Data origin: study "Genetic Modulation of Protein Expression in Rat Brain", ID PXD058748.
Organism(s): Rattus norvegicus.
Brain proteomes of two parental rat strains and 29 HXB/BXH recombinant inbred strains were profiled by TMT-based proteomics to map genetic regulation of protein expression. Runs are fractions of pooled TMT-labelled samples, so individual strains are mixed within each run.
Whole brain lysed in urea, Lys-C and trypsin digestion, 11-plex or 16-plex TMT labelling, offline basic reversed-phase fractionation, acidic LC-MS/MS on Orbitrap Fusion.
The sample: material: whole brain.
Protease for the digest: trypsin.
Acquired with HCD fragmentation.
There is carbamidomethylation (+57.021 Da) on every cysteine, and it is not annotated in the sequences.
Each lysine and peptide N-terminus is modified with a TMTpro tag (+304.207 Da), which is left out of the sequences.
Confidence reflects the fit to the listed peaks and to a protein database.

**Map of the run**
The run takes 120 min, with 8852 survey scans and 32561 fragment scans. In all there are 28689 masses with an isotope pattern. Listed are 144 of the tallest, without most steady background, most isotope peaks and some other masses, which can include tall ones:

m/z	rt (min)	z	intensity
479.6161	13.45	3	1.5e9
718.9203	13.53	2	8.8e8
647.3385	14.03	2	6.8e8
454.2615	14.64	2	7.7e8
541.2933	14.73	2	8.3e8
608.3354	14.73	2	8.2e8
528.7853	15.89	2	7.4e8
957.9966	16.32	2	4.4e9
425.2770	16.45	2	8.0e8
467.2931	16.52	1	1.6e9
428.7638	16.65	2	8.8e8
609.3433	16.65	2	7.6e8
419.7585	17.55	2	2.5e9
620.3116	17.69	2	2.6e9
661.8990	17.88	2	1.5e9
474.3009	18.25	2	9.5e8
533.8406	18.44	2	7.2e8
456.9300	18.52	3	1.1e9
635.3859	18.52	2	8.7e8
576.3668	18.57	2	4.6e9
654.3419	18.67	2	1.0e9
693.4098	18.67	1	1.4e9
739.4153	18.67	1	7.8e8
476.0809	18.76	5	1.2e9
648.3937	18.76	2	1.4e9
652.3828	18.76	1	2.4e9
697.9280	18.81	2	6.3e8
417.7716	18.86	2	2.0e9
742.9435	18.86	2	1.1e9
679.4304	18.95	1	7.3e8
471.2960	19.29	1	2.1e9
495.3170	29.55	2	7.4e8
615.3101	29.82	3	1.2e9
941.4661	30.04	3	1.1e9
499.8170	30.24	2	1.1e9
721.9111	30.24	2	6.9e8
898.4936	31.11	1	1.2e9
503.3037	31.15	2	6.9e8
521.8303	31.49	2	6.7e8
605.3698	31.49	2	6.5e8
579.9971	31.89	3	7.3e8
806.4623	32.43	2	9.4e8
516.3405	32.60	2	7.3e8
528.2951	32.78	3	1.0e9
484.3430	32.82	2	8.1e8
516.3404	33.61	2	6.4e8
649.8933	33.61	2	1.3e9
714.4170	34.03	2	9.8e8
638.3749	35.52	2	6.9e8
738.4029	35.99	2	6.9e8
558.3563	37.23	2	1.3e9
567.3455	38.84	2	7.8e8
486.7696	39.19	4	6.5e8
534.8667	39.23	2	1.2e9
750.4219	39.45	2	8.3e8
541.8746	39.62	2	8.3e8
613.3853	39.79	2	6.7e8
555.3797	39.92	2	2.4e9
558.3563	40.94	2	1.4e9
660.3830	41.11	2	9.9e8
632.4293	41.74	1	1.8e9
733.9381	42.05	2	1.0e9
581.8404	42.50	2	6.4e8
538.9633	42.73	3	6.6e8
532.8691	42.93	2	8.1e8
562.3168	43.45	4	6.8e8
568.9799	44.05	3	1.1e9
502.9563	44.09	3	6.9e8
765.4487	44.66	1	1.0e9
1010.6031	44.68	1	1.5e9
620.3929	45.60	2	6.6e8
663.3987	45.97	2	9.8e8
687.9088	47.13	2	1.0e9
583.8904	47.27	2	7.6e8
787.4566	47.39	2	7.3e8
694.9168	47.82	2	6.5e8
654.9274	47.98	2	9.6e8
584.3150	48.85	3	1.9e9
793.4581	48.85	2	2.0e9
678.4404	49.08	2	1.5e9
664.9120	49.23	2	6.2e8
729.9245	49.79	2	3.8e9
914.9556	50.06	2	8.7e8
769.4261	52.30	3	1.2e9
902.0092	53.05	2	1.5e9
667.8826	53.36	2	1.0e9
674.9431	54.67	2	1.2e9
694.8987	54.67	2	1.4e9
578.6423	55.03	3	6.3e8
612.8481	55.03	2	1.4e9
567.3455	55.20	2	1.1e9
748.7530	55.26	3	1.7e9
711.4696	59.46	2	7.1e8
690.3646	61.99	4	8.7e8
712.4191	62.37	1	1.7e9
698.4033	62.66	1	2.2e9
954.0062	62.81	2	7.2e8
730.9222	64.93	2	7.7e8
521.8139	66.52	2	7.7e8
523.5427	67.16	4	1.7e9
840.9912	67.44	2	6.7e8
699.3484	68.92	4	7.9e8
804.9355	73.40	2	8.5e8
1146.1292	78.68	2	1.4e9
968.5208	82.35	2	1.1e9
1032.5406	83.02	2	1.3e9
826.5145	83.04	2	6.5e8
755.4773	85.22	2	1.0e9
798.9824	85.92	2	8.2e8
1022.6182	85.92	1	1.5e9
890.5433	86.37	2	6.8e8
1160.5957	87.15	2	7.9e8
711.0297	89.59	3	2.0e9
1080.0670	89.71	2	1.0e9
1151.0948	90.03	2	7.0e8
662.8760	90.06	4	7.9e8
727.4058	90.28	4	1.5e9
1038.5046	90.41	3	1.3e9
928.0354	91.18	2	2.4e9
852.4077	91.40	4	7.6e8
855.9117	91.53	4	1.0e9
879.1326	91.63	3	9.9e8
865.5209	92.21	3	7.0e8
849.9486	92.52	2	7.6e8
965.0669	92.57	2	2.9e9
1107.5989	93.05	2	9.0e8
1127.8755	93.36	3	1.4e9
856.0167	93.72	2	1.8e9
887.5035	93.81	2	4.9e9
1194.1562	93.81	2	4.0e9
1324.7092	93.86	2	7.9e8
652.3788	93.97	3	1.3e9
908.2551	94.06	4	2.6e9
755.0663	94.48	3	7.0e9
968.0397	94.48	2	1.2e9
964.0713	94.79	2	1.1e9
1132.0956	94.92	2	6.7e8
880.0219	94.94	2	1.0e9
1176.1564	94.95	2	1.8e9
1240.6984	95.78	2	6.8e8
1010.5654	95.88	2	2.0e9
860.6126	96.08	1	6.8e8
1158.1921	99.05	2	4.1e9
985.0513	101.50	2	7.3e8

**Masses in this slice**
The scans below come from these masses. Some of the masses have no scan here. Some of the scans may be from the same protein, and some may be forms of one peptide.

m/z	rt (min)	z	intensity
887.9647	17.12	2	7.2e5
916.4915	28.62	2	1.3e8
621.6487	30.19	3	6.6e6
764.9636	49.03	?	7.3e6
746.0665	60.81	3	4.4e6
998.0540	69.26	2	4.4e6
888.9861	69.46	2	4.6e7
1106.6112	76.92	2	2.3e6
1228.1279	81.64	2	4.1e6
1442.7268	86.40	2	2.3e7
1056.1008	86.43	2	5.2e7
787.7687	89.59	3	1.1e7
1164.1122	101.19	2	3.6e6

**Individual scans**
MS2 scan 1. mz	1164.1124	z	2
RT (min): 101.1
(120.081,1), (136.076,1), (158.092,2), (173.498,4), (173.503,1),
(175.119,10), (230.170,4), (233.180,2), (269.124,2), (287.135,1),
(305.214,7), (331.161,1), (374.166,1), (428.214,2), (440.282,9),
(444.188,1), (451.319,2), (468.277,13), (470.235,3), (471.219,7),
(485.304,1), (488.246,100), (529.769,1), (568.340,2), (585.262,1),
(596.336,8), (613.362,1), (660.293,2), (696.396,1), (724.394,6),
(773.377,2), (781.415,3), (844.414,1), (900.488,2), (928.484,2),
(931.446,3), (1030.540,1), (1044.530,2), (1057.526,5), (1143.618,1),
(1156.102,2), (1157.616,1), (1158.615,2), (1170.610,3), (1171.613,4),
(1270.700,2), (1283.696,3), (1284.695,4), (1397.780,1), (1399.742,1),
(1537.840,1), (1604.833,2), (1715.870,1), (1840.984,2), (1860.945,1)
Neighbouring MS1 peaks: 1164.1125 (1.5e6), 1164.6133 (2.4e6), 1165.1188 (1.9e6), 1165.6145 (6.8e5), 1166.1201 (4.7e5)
Sequences that fit: {"YQQGFELLLSALGDPSER": "99%"}
From: RAB11-binding protein RELCH (Relch, A0A8I6ARP7)
Annotated peaks:
imm. F 120.08
imm. Y 136.08
y1-NH3 158.09
y1 175.12
y2-NH3 287.14
tag ion 305.21
y3-NH3 374.17
a1 440.28
b1 468.28
y4-H2O 470.24
y4-NH3 471.22
y4 488.25
a2 568.34
y5-H2O 585.26
b2 596.34
y6 660.29
a3 696.40
b3 724.39
y7 773.38
b4 781.42
y8 844.41
a5 900.49
b5 928.48
y9 931.45
y10 1044.53
b6 1057.53
y11 1157.62
y11 13C 1158.62
b7 1170.61
b7 13C 1171.61
y12 1270.70
b8 1283.70
y13 1399.74

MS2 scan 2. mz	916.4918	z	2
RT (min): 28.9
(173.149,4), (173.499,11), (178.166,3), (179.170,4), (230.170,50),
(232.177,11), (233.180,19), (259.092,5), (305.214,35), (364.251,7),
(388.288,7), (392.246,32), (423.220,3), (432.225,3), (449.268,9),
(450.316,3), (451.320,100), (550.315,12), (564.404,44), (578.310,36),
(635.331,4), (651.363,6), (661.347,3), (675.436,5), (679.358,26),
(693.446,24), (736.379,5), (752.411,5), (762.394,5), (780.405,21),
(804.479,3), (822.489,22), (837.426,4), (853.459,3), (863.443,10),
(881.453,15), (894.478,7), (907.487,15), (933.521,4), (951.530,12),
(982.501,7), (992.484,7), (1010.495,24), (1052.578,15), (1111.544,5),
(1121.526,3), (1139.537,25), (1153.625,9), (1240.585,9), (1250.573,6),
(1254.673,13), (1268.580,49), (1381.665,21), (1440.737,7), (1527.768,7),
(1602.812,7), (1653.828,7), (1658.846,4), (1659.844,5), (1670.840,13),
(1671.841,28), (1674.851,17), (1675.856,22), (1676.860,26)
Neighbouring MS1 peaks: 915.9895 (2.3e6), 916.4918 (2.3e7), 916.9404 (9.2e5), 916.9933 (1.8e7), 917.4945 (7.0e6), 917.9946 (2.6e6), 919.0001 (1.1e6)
Sequences that fit: {"SGETTTEEEIK": "99%"}
From: Medium-chain acyl-CoA ligase ACSF2, mitochondrial (Acsf2, Q499N5)
Annotated peaks:
int. EE 259.09
tag ion 305.21
a1 364.25
b1 392.25
b2 449.27
y1 451.32
a3 550.32
y2 564.40
b3 578.31
a4 651.36
b4-H2O 661.35
y3-H2O 675.44
b4 679.36
y3 693.45
a5 752.41
b5-H2O 762.39
b5 780.41
y4-H2O 804.48
y4 822.49
a6 853.46
b6-H2O 863.44
b6 881.45
precursor-H2O++ 907.49
y5-H2O 933.52
y5 951.53
a7 982.50
b7-H2O 992.48
b7 1010.50
y6 1052.58
a8 1111.54
b8-H2O 1121.53
b8 1139.54
y7 1153.63
a9 1240.59
b9-H2O 1250.57
y8 1254.67
b9 1268.58
b10 1381.67
y10 1440.74

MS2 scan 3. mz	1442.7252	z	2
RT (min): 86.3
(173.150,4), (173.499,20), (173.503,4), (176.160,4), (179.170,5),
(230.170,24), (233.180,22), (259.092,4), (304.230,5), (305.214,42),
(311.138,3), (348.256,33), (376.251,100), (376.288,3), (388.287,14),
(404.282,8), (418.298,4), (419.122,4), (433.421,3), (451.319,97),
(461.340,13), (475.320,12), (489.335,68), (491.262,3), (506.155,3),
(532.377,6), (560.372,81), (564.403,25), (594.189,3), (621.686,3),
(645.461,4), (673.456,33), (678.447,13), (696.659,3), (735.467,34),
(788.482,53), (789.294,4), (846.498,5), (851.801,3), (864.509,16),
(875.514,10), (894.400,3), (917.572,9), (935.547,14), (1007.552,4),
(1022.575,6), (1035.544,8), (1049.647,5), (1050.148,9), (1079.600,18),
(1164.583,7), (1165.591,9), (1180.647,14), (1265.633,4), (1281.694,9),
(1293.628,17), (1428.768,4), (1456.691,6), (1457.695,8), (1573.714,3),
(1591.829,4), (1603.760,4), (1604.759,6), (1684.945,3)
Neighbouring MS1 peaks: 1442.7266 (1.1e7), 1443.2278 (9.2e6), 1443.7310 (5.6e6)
Sequences that fit: {"ALALDSCEEYFTTGSAEGNIK": "99%"}
From: Dmx-like 2 (Dmxl2, F1M3W5)
Annotated peaks:
int. EE 259.09
tag ion 305.21
int. YF 311.14
a1 348.26
b1 376.25
int. CEE 419.12
y1 451.32
a2 461.34
b2 489.34
int. SCEE 506.16
a3 532.38
b3 560.37
y2 564.40
a4 645.46
b4 673.46
y3 678.45
y4 735.47
b5 788.48
y5-H2O 846.50
y5 864.51
b6 875.51
y6 935.55
a7 1007.55
y7 1022.58
b7 1035.54
y8 1079.60
b8 1164.58
b8 13C 1165.59
y9 1180.65
a9 1265.63
y10 1281.69
b9 1293.63
y11 1428.77
b10 1456.69
b10 13C 1457.70
y12 1591.83
b11 1603.76
b11 13C 1604.76

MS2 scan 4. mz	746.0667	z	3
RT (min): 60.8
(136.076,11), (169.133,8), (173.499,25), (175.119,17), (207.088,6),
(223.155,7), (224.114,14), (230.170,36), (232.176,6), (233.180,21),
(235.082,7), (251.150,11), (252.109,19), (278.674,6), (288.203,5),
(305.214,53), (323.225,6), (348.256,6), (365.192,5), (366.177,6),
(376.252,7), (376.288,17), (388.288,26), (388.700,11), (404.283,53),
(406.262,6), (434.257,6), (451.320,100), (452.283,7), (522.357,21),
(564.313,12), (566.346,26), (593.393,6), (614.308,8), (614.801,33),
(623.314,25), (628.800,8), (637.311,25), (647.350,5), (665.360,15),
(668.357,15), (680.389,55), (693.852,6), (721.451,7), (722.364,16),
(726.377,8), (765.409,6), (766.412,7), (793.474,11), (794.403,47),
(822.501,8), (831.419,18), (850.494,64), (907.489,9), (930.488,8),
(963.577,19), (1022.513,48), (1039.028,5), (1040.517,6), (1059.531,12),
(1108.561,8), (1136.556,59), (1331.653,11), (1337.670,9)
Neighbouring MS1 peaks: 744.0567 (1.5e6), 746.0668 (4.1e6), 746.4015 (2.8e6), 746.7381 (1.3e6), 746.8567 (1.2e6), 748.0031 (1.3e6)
Sequences that fit: {"VCTELDNHLGINDK": "99%"}
From: ATP-dependent RNA helicase DHX8 (Dhx8, A0A0G2K283)
Annotated peaks:
int. HL-CO 223.16
int. NH-CO 224.11
int. HL 251.15
int. NH 252.11
tag ion 305.21
int. NHL 365.19
a1 376.29
b1 404.28
y1 451.32
b2 564.31
y2 566.35
b8-NH3++ 628.80
b8++ 637.31
b3-H2O 647.35
b3 665.36
y3 680.39
b9++ 693.85
b10++ 722.36
a4 766.41
y4 793.47
b4 794.40
y5 850.49
b5 907.49
y6 963.58
b6 1022.51
a7 1108.56
b7 1136.56
Likely also present: AYEYVECPVTGAAAK/3 at m/z 746.40, with y2 522.36, y3 593.39, b3 668.36, y5 721.45, y6 822.50, b4 831.42, b5 930.49, b6 1059.53

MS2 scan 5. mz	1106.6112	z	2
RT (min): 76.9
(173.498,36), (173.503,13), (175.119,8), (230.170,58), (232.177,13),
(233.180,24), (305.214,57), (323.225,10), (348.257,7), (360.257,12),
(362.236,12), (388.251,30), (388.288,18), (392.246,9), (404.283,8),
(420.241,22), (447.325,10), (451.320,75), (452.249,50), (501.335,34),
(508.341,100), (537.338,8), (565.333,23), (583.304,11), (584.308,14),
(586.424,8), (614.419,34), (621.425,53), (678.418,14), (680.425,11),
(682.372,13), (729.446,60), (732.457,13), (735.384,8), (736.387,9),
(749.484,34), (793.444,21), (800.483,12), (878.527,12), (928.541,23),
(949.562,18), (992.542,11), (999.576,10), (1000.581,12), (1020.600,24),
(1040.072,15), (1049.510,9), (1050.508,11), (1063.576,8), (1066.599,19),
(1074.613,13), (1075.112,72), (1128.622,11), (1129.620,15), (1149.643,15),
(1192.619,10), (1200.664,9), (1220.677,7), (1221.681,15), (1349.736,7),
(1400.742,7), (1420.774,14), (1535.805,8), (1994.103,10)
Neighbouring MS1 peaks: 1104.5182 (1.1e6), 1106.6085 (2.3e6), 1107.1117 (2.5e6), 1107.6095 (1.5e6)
Sequences that fit: {"M(ox)LIDAQAEAAEQLGK": "99%"}
From: Rap1 GTPase-GDP dissociation stimulator 1 (Rap1gds1, A0A0G2K1D2)
Annotated peaks:
tag ion 305.21
y1 451.32
b1 452.25
b2-CH4SO 501.34
y2 508.34
a2 537.34
b2 565.33
b3-CH4SO 614.42
y3 621.43
b3 678.42
b4-CH4SO 729.45
y4-NH3 732.46
y4 749.48
b4 793.44
b5-CH4SO 800.48
y5 878.53
b6-CH4SO 928.54
y6 949.56
b6 992.54
b7-CH4SO 999.58
b7-CH4SO 13C 1000.58
y7 1020.60
b7 1063.58
precursor-CH4SO++ 1074.61
b8-CH4SO 1128.62
b8-CH4SO 13C 1129.62
y8 1149.64
b8 1192.62
y9 1220.68

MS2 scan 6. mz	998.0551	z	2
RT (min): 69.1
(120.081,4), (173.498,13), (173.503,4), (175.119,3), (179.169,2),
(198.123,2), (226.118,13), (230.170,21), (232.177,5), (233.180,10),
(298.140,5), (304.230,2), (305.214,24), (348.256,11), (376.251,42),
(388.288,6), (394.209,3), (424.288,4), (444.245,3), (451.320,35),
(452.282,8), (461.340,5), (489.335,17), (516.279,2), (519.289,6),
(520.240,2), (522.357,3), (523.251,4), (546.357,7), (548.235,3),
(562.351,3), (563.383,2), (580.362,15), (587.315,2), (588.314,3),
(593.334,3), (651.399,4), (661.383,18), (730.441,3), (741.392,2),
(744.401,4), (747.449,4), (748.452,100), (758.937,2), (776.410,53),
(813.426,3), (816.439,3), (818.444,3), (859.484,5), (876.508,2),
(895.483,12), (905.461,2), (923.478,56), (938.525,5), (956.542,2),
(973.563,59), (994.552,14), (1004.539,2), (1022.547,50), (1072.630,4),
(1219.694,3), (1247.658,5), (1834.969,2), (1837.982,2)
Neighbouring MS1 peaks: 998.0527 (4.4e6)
Sequences that fit: {"ALGDDFVPQPAEK": "99%"}
From: Valine--tRNA ligase, mitochondrial (Vars2, Q6MG21)
Annotated peaks:
imm. F 120.08
int. PQ-CO 198.12
int. PQ 226.12
int. PAE 298.14
tag ion 305.21
a1 348.26
b1 376.25
int. PQPA 394.21
y1 451.32
a2 461.34
b2 489.34
int. PQPAE 523.25
b3 546.36
y2-H2O 562.35
y2 580.36
y3 651.40
b4 661.38
y4-H2O 730.44
y4 748.45
b5 776.41
y5-NH3 859.48
y5 876.51
a6 895.48
b6-H2O 905.46
b6 923.48
y6-NH3 956.54
y6 973.56
a7 994.55
b7-H2O 1004.54
b7 1022.55
y7 1072.63
y8 1219.69
b9 1247.66

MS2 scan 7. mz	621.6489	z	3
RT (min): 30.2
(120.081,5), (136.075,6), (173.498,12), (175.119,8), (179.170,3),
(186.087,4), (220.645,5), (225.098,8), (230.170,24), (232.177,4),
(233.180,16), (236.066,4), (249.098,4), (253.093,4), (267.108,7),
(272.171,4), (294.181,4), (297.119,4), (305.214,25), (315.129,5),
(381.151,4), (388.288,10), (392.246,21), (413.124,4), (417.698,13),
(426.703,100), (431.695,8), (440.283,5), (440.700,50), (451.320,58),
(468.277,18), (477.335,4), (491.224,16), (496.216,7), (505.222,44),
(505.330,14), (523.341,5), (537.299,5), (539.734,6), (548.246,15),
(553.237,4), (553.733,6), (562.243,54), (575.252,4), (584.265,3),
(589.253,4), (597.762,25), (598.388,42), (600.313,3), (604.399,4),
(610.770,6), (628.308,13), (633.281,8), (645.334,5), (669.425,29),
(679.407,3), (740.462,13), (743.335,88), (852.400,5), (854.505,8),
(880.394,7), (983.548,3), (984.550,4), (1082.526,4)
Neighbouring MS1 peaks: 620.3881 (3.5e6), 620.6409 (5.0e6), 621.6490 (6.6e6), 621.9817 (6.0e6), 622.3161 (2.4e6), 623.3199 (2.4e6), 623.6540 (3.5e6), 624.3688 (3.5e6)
Sequences that fit: {"YCDHENAAFK": "99%"}
From: Torsin-1A-interacting protein 1 (Tor1aip1, Q5PQX1) (or a close relative)
Annotated peaks:
imm. F 120.08
imm. Y 136.08
int. NA 186.09
int. DH-CO 225.10
int. HE-H2O 249.10
int. DH 253.09
int. HE 267.11
int. ENA-H2O 297.12
tag ion 305.21
int. ENA 315.13
int. HEN 381.15
int. CDH 413.12
b4-H2O++ 431.70
a1 440.28
b4++ 440.70
y1 451.32
b1 468.28
b5-H2O++ 496.22
b5++ 505.22
b6-H2O++ 553.24
b6-NH3++ 553.73
b6++ 562.24
b7-NH3++ 589.25
b7++ 597.76
y2 598.39
a2 600.31
b2 628.31
b8++ 633.28
y3 669.43
y4 740.46
b3 743.34
a4 852.40
y5 854.51
b4 880.39
y6 983.55
y6 13C 984.55

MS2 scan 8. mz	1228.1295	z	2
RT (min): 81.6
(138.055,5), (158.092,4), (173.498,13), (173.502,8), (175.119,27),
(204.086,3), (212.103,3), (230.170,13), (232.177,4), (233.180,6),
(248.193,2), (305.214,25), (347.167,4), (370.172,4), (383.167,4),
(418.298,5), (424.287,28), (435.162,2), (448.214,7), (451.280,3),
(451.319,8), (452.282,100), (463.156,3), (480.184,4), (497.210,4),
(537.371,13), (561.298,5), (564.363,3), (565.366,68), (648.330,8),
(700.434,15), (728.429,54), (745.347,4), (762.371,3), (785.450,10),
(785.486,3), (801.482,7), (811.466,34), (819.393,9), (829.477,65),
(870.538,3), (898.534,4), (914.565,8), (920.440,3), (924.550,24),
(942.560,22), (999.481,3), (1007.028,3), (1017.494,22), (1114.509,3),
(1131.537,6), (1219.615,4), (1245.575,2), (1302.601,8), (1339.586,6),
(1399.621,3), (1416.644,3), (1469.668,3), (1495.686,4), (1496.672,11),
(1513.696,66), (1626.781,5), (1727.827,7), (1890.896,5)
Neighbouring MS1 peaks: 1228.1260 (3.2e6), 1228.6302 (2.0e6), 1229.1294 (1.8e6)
Sequences that fit: {"FLYTIPNGNNPTGNSLTGDR": "99%"}
From: Kynurenine/alpha-aminoadipate aminotransferase, mitochondrial (Aadat, Q64602)
Annotated peaks:
y1-NH3 158.09
y1 175.12
int. PN 212.10
tag ion 305.21
y3 347.17
int. NPTG 370.17
int. PNGN 383.17
a1 424.29
y4 448.21
b1 452.28
int. PNGNN 497.21
a2 537.37
y5 561.30
b2 565.37
y6 648.33
a3 700.43
b3 728.43
y7-NH3 745.35
y7 762.37
a4 801.48
b4-H2O 811.47
y8 819.39
b4 829.48
a5 914.57
y9 920.44
b5-H2O 924.55
b5 942.56
y10-H2O 999.48
y10 1017.49
y11-NH3 1114.51
y11 1131.54
precursor-NH3++ 1219.62
y12 1245.58
y13 1302.60
y14-NH3 1399.62
y14 1416.64
y15-H2O 1495.69
y15-NH3 1496.67
y15 1513.70
y16 1626.78
y17 1727.83
y18 1890.90

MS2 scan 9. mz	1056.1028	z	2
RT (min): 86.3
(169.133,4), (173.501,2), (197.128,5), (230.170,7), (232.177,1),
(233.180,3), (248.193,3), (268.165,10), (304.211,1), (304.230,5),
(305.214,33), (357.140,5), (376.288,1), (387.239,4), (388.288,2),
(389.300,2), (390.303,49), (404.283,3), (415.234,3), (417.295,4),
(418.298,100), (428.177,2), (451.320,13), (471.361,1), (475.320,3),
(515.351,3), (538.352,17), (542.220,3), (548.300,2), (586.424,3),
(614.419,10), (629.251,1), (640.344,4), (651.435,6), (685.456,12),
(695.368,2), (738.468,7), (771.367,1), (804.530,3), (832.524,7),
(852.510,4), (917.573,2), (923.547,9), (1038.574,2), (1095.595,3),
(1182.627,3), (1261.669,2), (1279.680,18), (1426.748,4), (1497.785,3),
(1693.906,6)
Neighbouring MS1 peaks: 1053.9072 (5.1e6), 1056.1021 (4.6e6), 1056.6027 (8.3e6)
Sequences that fit: {"IPVAFPSGDANSLSK": "99%"}
From: Dmx-like 2 (Dmxl2, F1M3W5)
Annotated peaks:
int. PV-CO 169.13
int. PV 197.13
int. PVA 268.17
tag ion 305.21
int. PSGD 357.14
a1 390.30
int. PVAF 415.23
b1 418.30
int. PSGDA 428.18
y1 451.32
b2 515.35
y2 538.35
int. PSGDAN 542.22
y8++ 548.30
a3 586.42
b3 614.42
y10++ 640.34
y3 651.44
b4 685.46
y4 738.47
a5 804.53
b5 832.52
y5 852.51
y6 923.55
y7 1038.57
y8 1095.60
y9 1182.63
y10-H2O 1261.67
y10 1279.68
y11 1426.75
y12 1497.79
y14 1693.91

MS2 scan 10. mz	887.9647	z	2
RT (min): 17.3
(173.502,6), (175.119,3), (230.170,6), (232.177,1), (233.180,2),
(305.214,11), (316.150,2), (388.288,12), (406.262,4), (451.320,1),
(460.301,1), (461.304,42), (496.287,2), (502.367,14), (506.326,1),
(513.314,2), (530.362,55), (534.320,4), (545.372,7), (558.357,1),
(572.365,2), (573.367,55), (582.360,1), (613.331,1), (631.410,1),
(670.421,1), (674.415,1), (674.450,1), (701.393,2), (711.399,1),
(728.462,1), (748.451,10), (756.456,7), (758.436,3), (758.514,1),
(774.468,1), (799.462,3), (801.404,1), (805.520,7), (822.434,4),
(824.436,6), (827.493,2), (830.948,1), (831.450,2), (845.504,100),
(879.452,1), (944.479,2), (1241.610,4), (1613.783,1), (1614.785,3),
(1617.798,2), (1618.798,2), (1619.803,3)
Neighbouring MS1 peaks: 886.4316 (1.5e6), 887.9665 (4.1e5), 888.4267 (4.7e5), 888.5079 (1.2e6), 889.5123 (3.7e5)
Sequences that fit: {"TQPAENESTPIQR": "90%"}
From: Bromodomain-containing protein 9 (Brd9, D4ACF5)
Annotated peaks:
y1 175.12
tag ion 305.21
b1 406.26
y4-NH3 496.29
a2 506.33
y4 513.31
b2 534.32
y6 701.39
b5 831.45
precursor-NH3++ 879.45
y8 944.48
y11 1241.61

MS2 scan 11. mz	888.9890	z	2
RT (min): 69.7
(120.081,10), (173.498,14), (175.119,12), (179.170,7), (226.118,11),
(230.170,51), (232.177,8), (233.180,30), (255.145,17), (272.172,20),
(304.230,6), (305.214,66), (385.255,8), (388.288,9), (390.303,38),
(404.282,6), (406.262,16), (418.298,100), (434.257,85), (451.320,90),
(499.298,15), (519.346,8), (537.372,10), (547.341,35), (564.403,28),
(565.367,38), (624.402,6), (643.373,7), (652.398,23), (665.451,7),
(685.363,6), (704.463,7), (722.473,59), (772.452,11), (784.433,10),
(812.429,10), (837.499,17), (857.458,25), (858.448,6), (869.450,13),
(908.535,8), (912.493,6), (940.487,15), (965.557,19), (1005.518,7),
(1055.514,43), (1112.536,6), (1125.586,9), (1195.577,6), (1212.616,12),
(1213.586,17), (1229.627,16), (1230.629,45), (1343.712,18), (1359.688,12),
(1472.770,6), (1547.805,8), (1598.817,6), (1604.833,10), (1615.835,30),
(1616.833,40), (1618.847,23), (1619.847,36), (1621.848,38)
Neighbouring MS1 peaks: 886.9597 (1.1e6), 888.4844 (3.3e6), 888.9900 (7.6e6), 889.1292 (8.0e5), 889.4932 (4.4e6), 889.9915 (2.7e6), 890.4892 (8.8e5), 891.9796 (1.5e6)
Sequences that fit: {"LFSCGADGTLK": "99%"}
From: Dmx-like 2 (Dmxl2, F1M3W5)
Annotated peaks:
imm. F 120.08
tag ion 305.21
a1 390.30
b1 418.30
y1 451.32
a2 537.37
y2 564.40
b2 565.37
a3 624.40
b3 652.40
y3 665.45
y4-H2O 704.46
y4 722.47
a4 784.43
b4 812.43
y5 837.50
b5 869.45
y6 908.54
a6 912.49
b6 940.49
y7 965.56
b7 1055.51
b8 1112.54
y8 1125.59
b9-H2O 1195.58
y9 1212.62
b9 1213.59
y10 1359.69
Likely also present: ELPQFATGENLPR/2 at m/z 888.48, with y1 175.12, y2 272.17, y3 385.26, y4 499.30, b2 547.34, y6 685.36, b4 772.45, y11 1229.63

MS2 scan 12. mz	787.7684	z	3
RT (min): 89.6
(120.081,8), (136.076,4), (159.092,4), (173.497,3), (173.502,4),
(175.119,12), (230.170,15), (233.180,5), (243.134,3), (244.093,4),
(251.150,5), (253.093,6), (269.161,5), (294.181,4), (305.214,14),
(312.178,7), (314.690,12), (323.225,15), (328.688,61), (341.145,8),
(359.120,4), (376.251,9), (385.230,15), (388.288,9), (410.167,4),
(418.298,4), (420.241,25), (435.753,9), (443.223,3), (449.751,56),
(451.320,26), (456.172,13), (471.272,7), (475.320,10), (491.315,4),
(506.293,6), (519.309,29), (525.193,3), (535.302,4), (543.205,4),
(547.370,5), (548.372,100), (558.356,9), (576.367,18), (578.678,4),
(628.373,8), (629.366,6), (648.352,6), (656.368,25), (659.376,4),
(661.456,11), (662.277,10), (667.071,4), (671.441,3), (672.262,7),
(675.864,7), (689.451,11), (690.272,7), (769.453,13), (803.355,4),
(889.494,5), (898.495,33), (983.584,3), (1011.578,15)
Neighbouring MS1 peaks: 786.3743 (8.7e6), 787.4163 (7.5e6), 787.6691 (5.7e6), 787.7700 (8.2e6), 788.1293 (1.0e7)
Sequences that fit: {"DVHLEIPDGADSFIPK": "99%"}
From: RAB11-binding protein RELCH (Relch, A0A8I6ARP7)
Annotated peaks:
imm. F 120.08
int. LE 243.13
int. DGA 244.09
int. HL 251.15
tag ion 305.21
b3++ 328.69
int. PDGA 341.15
int. DGAD 359.12
b4++ 385.23
b1 420.24
b5++ 449.75
y1 451.32
int. PDGAD 456.17
a2 491.32
b6++ 506.29
b2 519.31
int. PDGADS 543.21
y2 548.37
a3 628.37
b3 656.37
y3 661.46
y10++ 675.86
b4 769.45
b5 898.50
a6 983.58
b6 1011.58

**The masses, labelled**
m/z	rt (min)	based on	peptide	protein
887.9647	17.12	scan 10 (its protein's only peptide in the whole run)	TQPAENESTPIQR	Brd9 (rests on one peptide)
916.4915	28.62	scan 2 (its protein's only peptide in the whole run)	SGETTTEEEIK	Acsf2 (rests on one peptide)
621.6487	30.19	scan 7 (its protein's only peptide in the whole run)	YCDHENAAFK	Tor1aip1 (or a close relative) (rests on one peptide)
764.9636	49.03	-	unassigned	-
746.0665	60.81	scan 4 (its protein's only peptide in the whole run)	VCTELDNHLGINDK	Dhx8 (rests on one peptide)
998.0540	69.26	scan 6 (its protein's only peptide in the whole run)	ALGDDFVPQPAEK	Vars2 (rests on one peptide)
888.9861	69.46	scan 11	LFSCGADGTLK	Dmxl2
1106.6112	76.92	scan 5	M(ox)LIDAQAEAAEQLGK	Rap1gds1
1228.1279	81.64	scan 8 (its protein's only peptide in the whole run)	FLYTIPNGNNPTGNSLTGDR	Aadat (rests on one peptide)
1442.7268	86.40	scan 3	ALALDSCEEYFTTGSAEGNIK	Dmxl2
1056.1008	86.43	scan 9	IPVAFPSGDANSLSK	Dmxl2
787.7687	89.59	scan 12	DVHLEIPDGADSFIPK	Relch
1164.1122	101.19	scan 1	YQQGFELLLSALGDPSER	Relch

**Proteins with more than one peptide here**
- Scans 1 and 12: 2 peptides of RAB11-binding protein RELCH (Relch, A0A8I6ARP7). These scans cover residues 437-452 and 679-696 of its 1218 residues.
- Scans 3, 9 and 11: 3 peptides of Dmx-like 2 (Dmxl2, F1M3W5). These scans cover residues 546-560, 2967-2987 and 3028-3038 of its 3056 residues.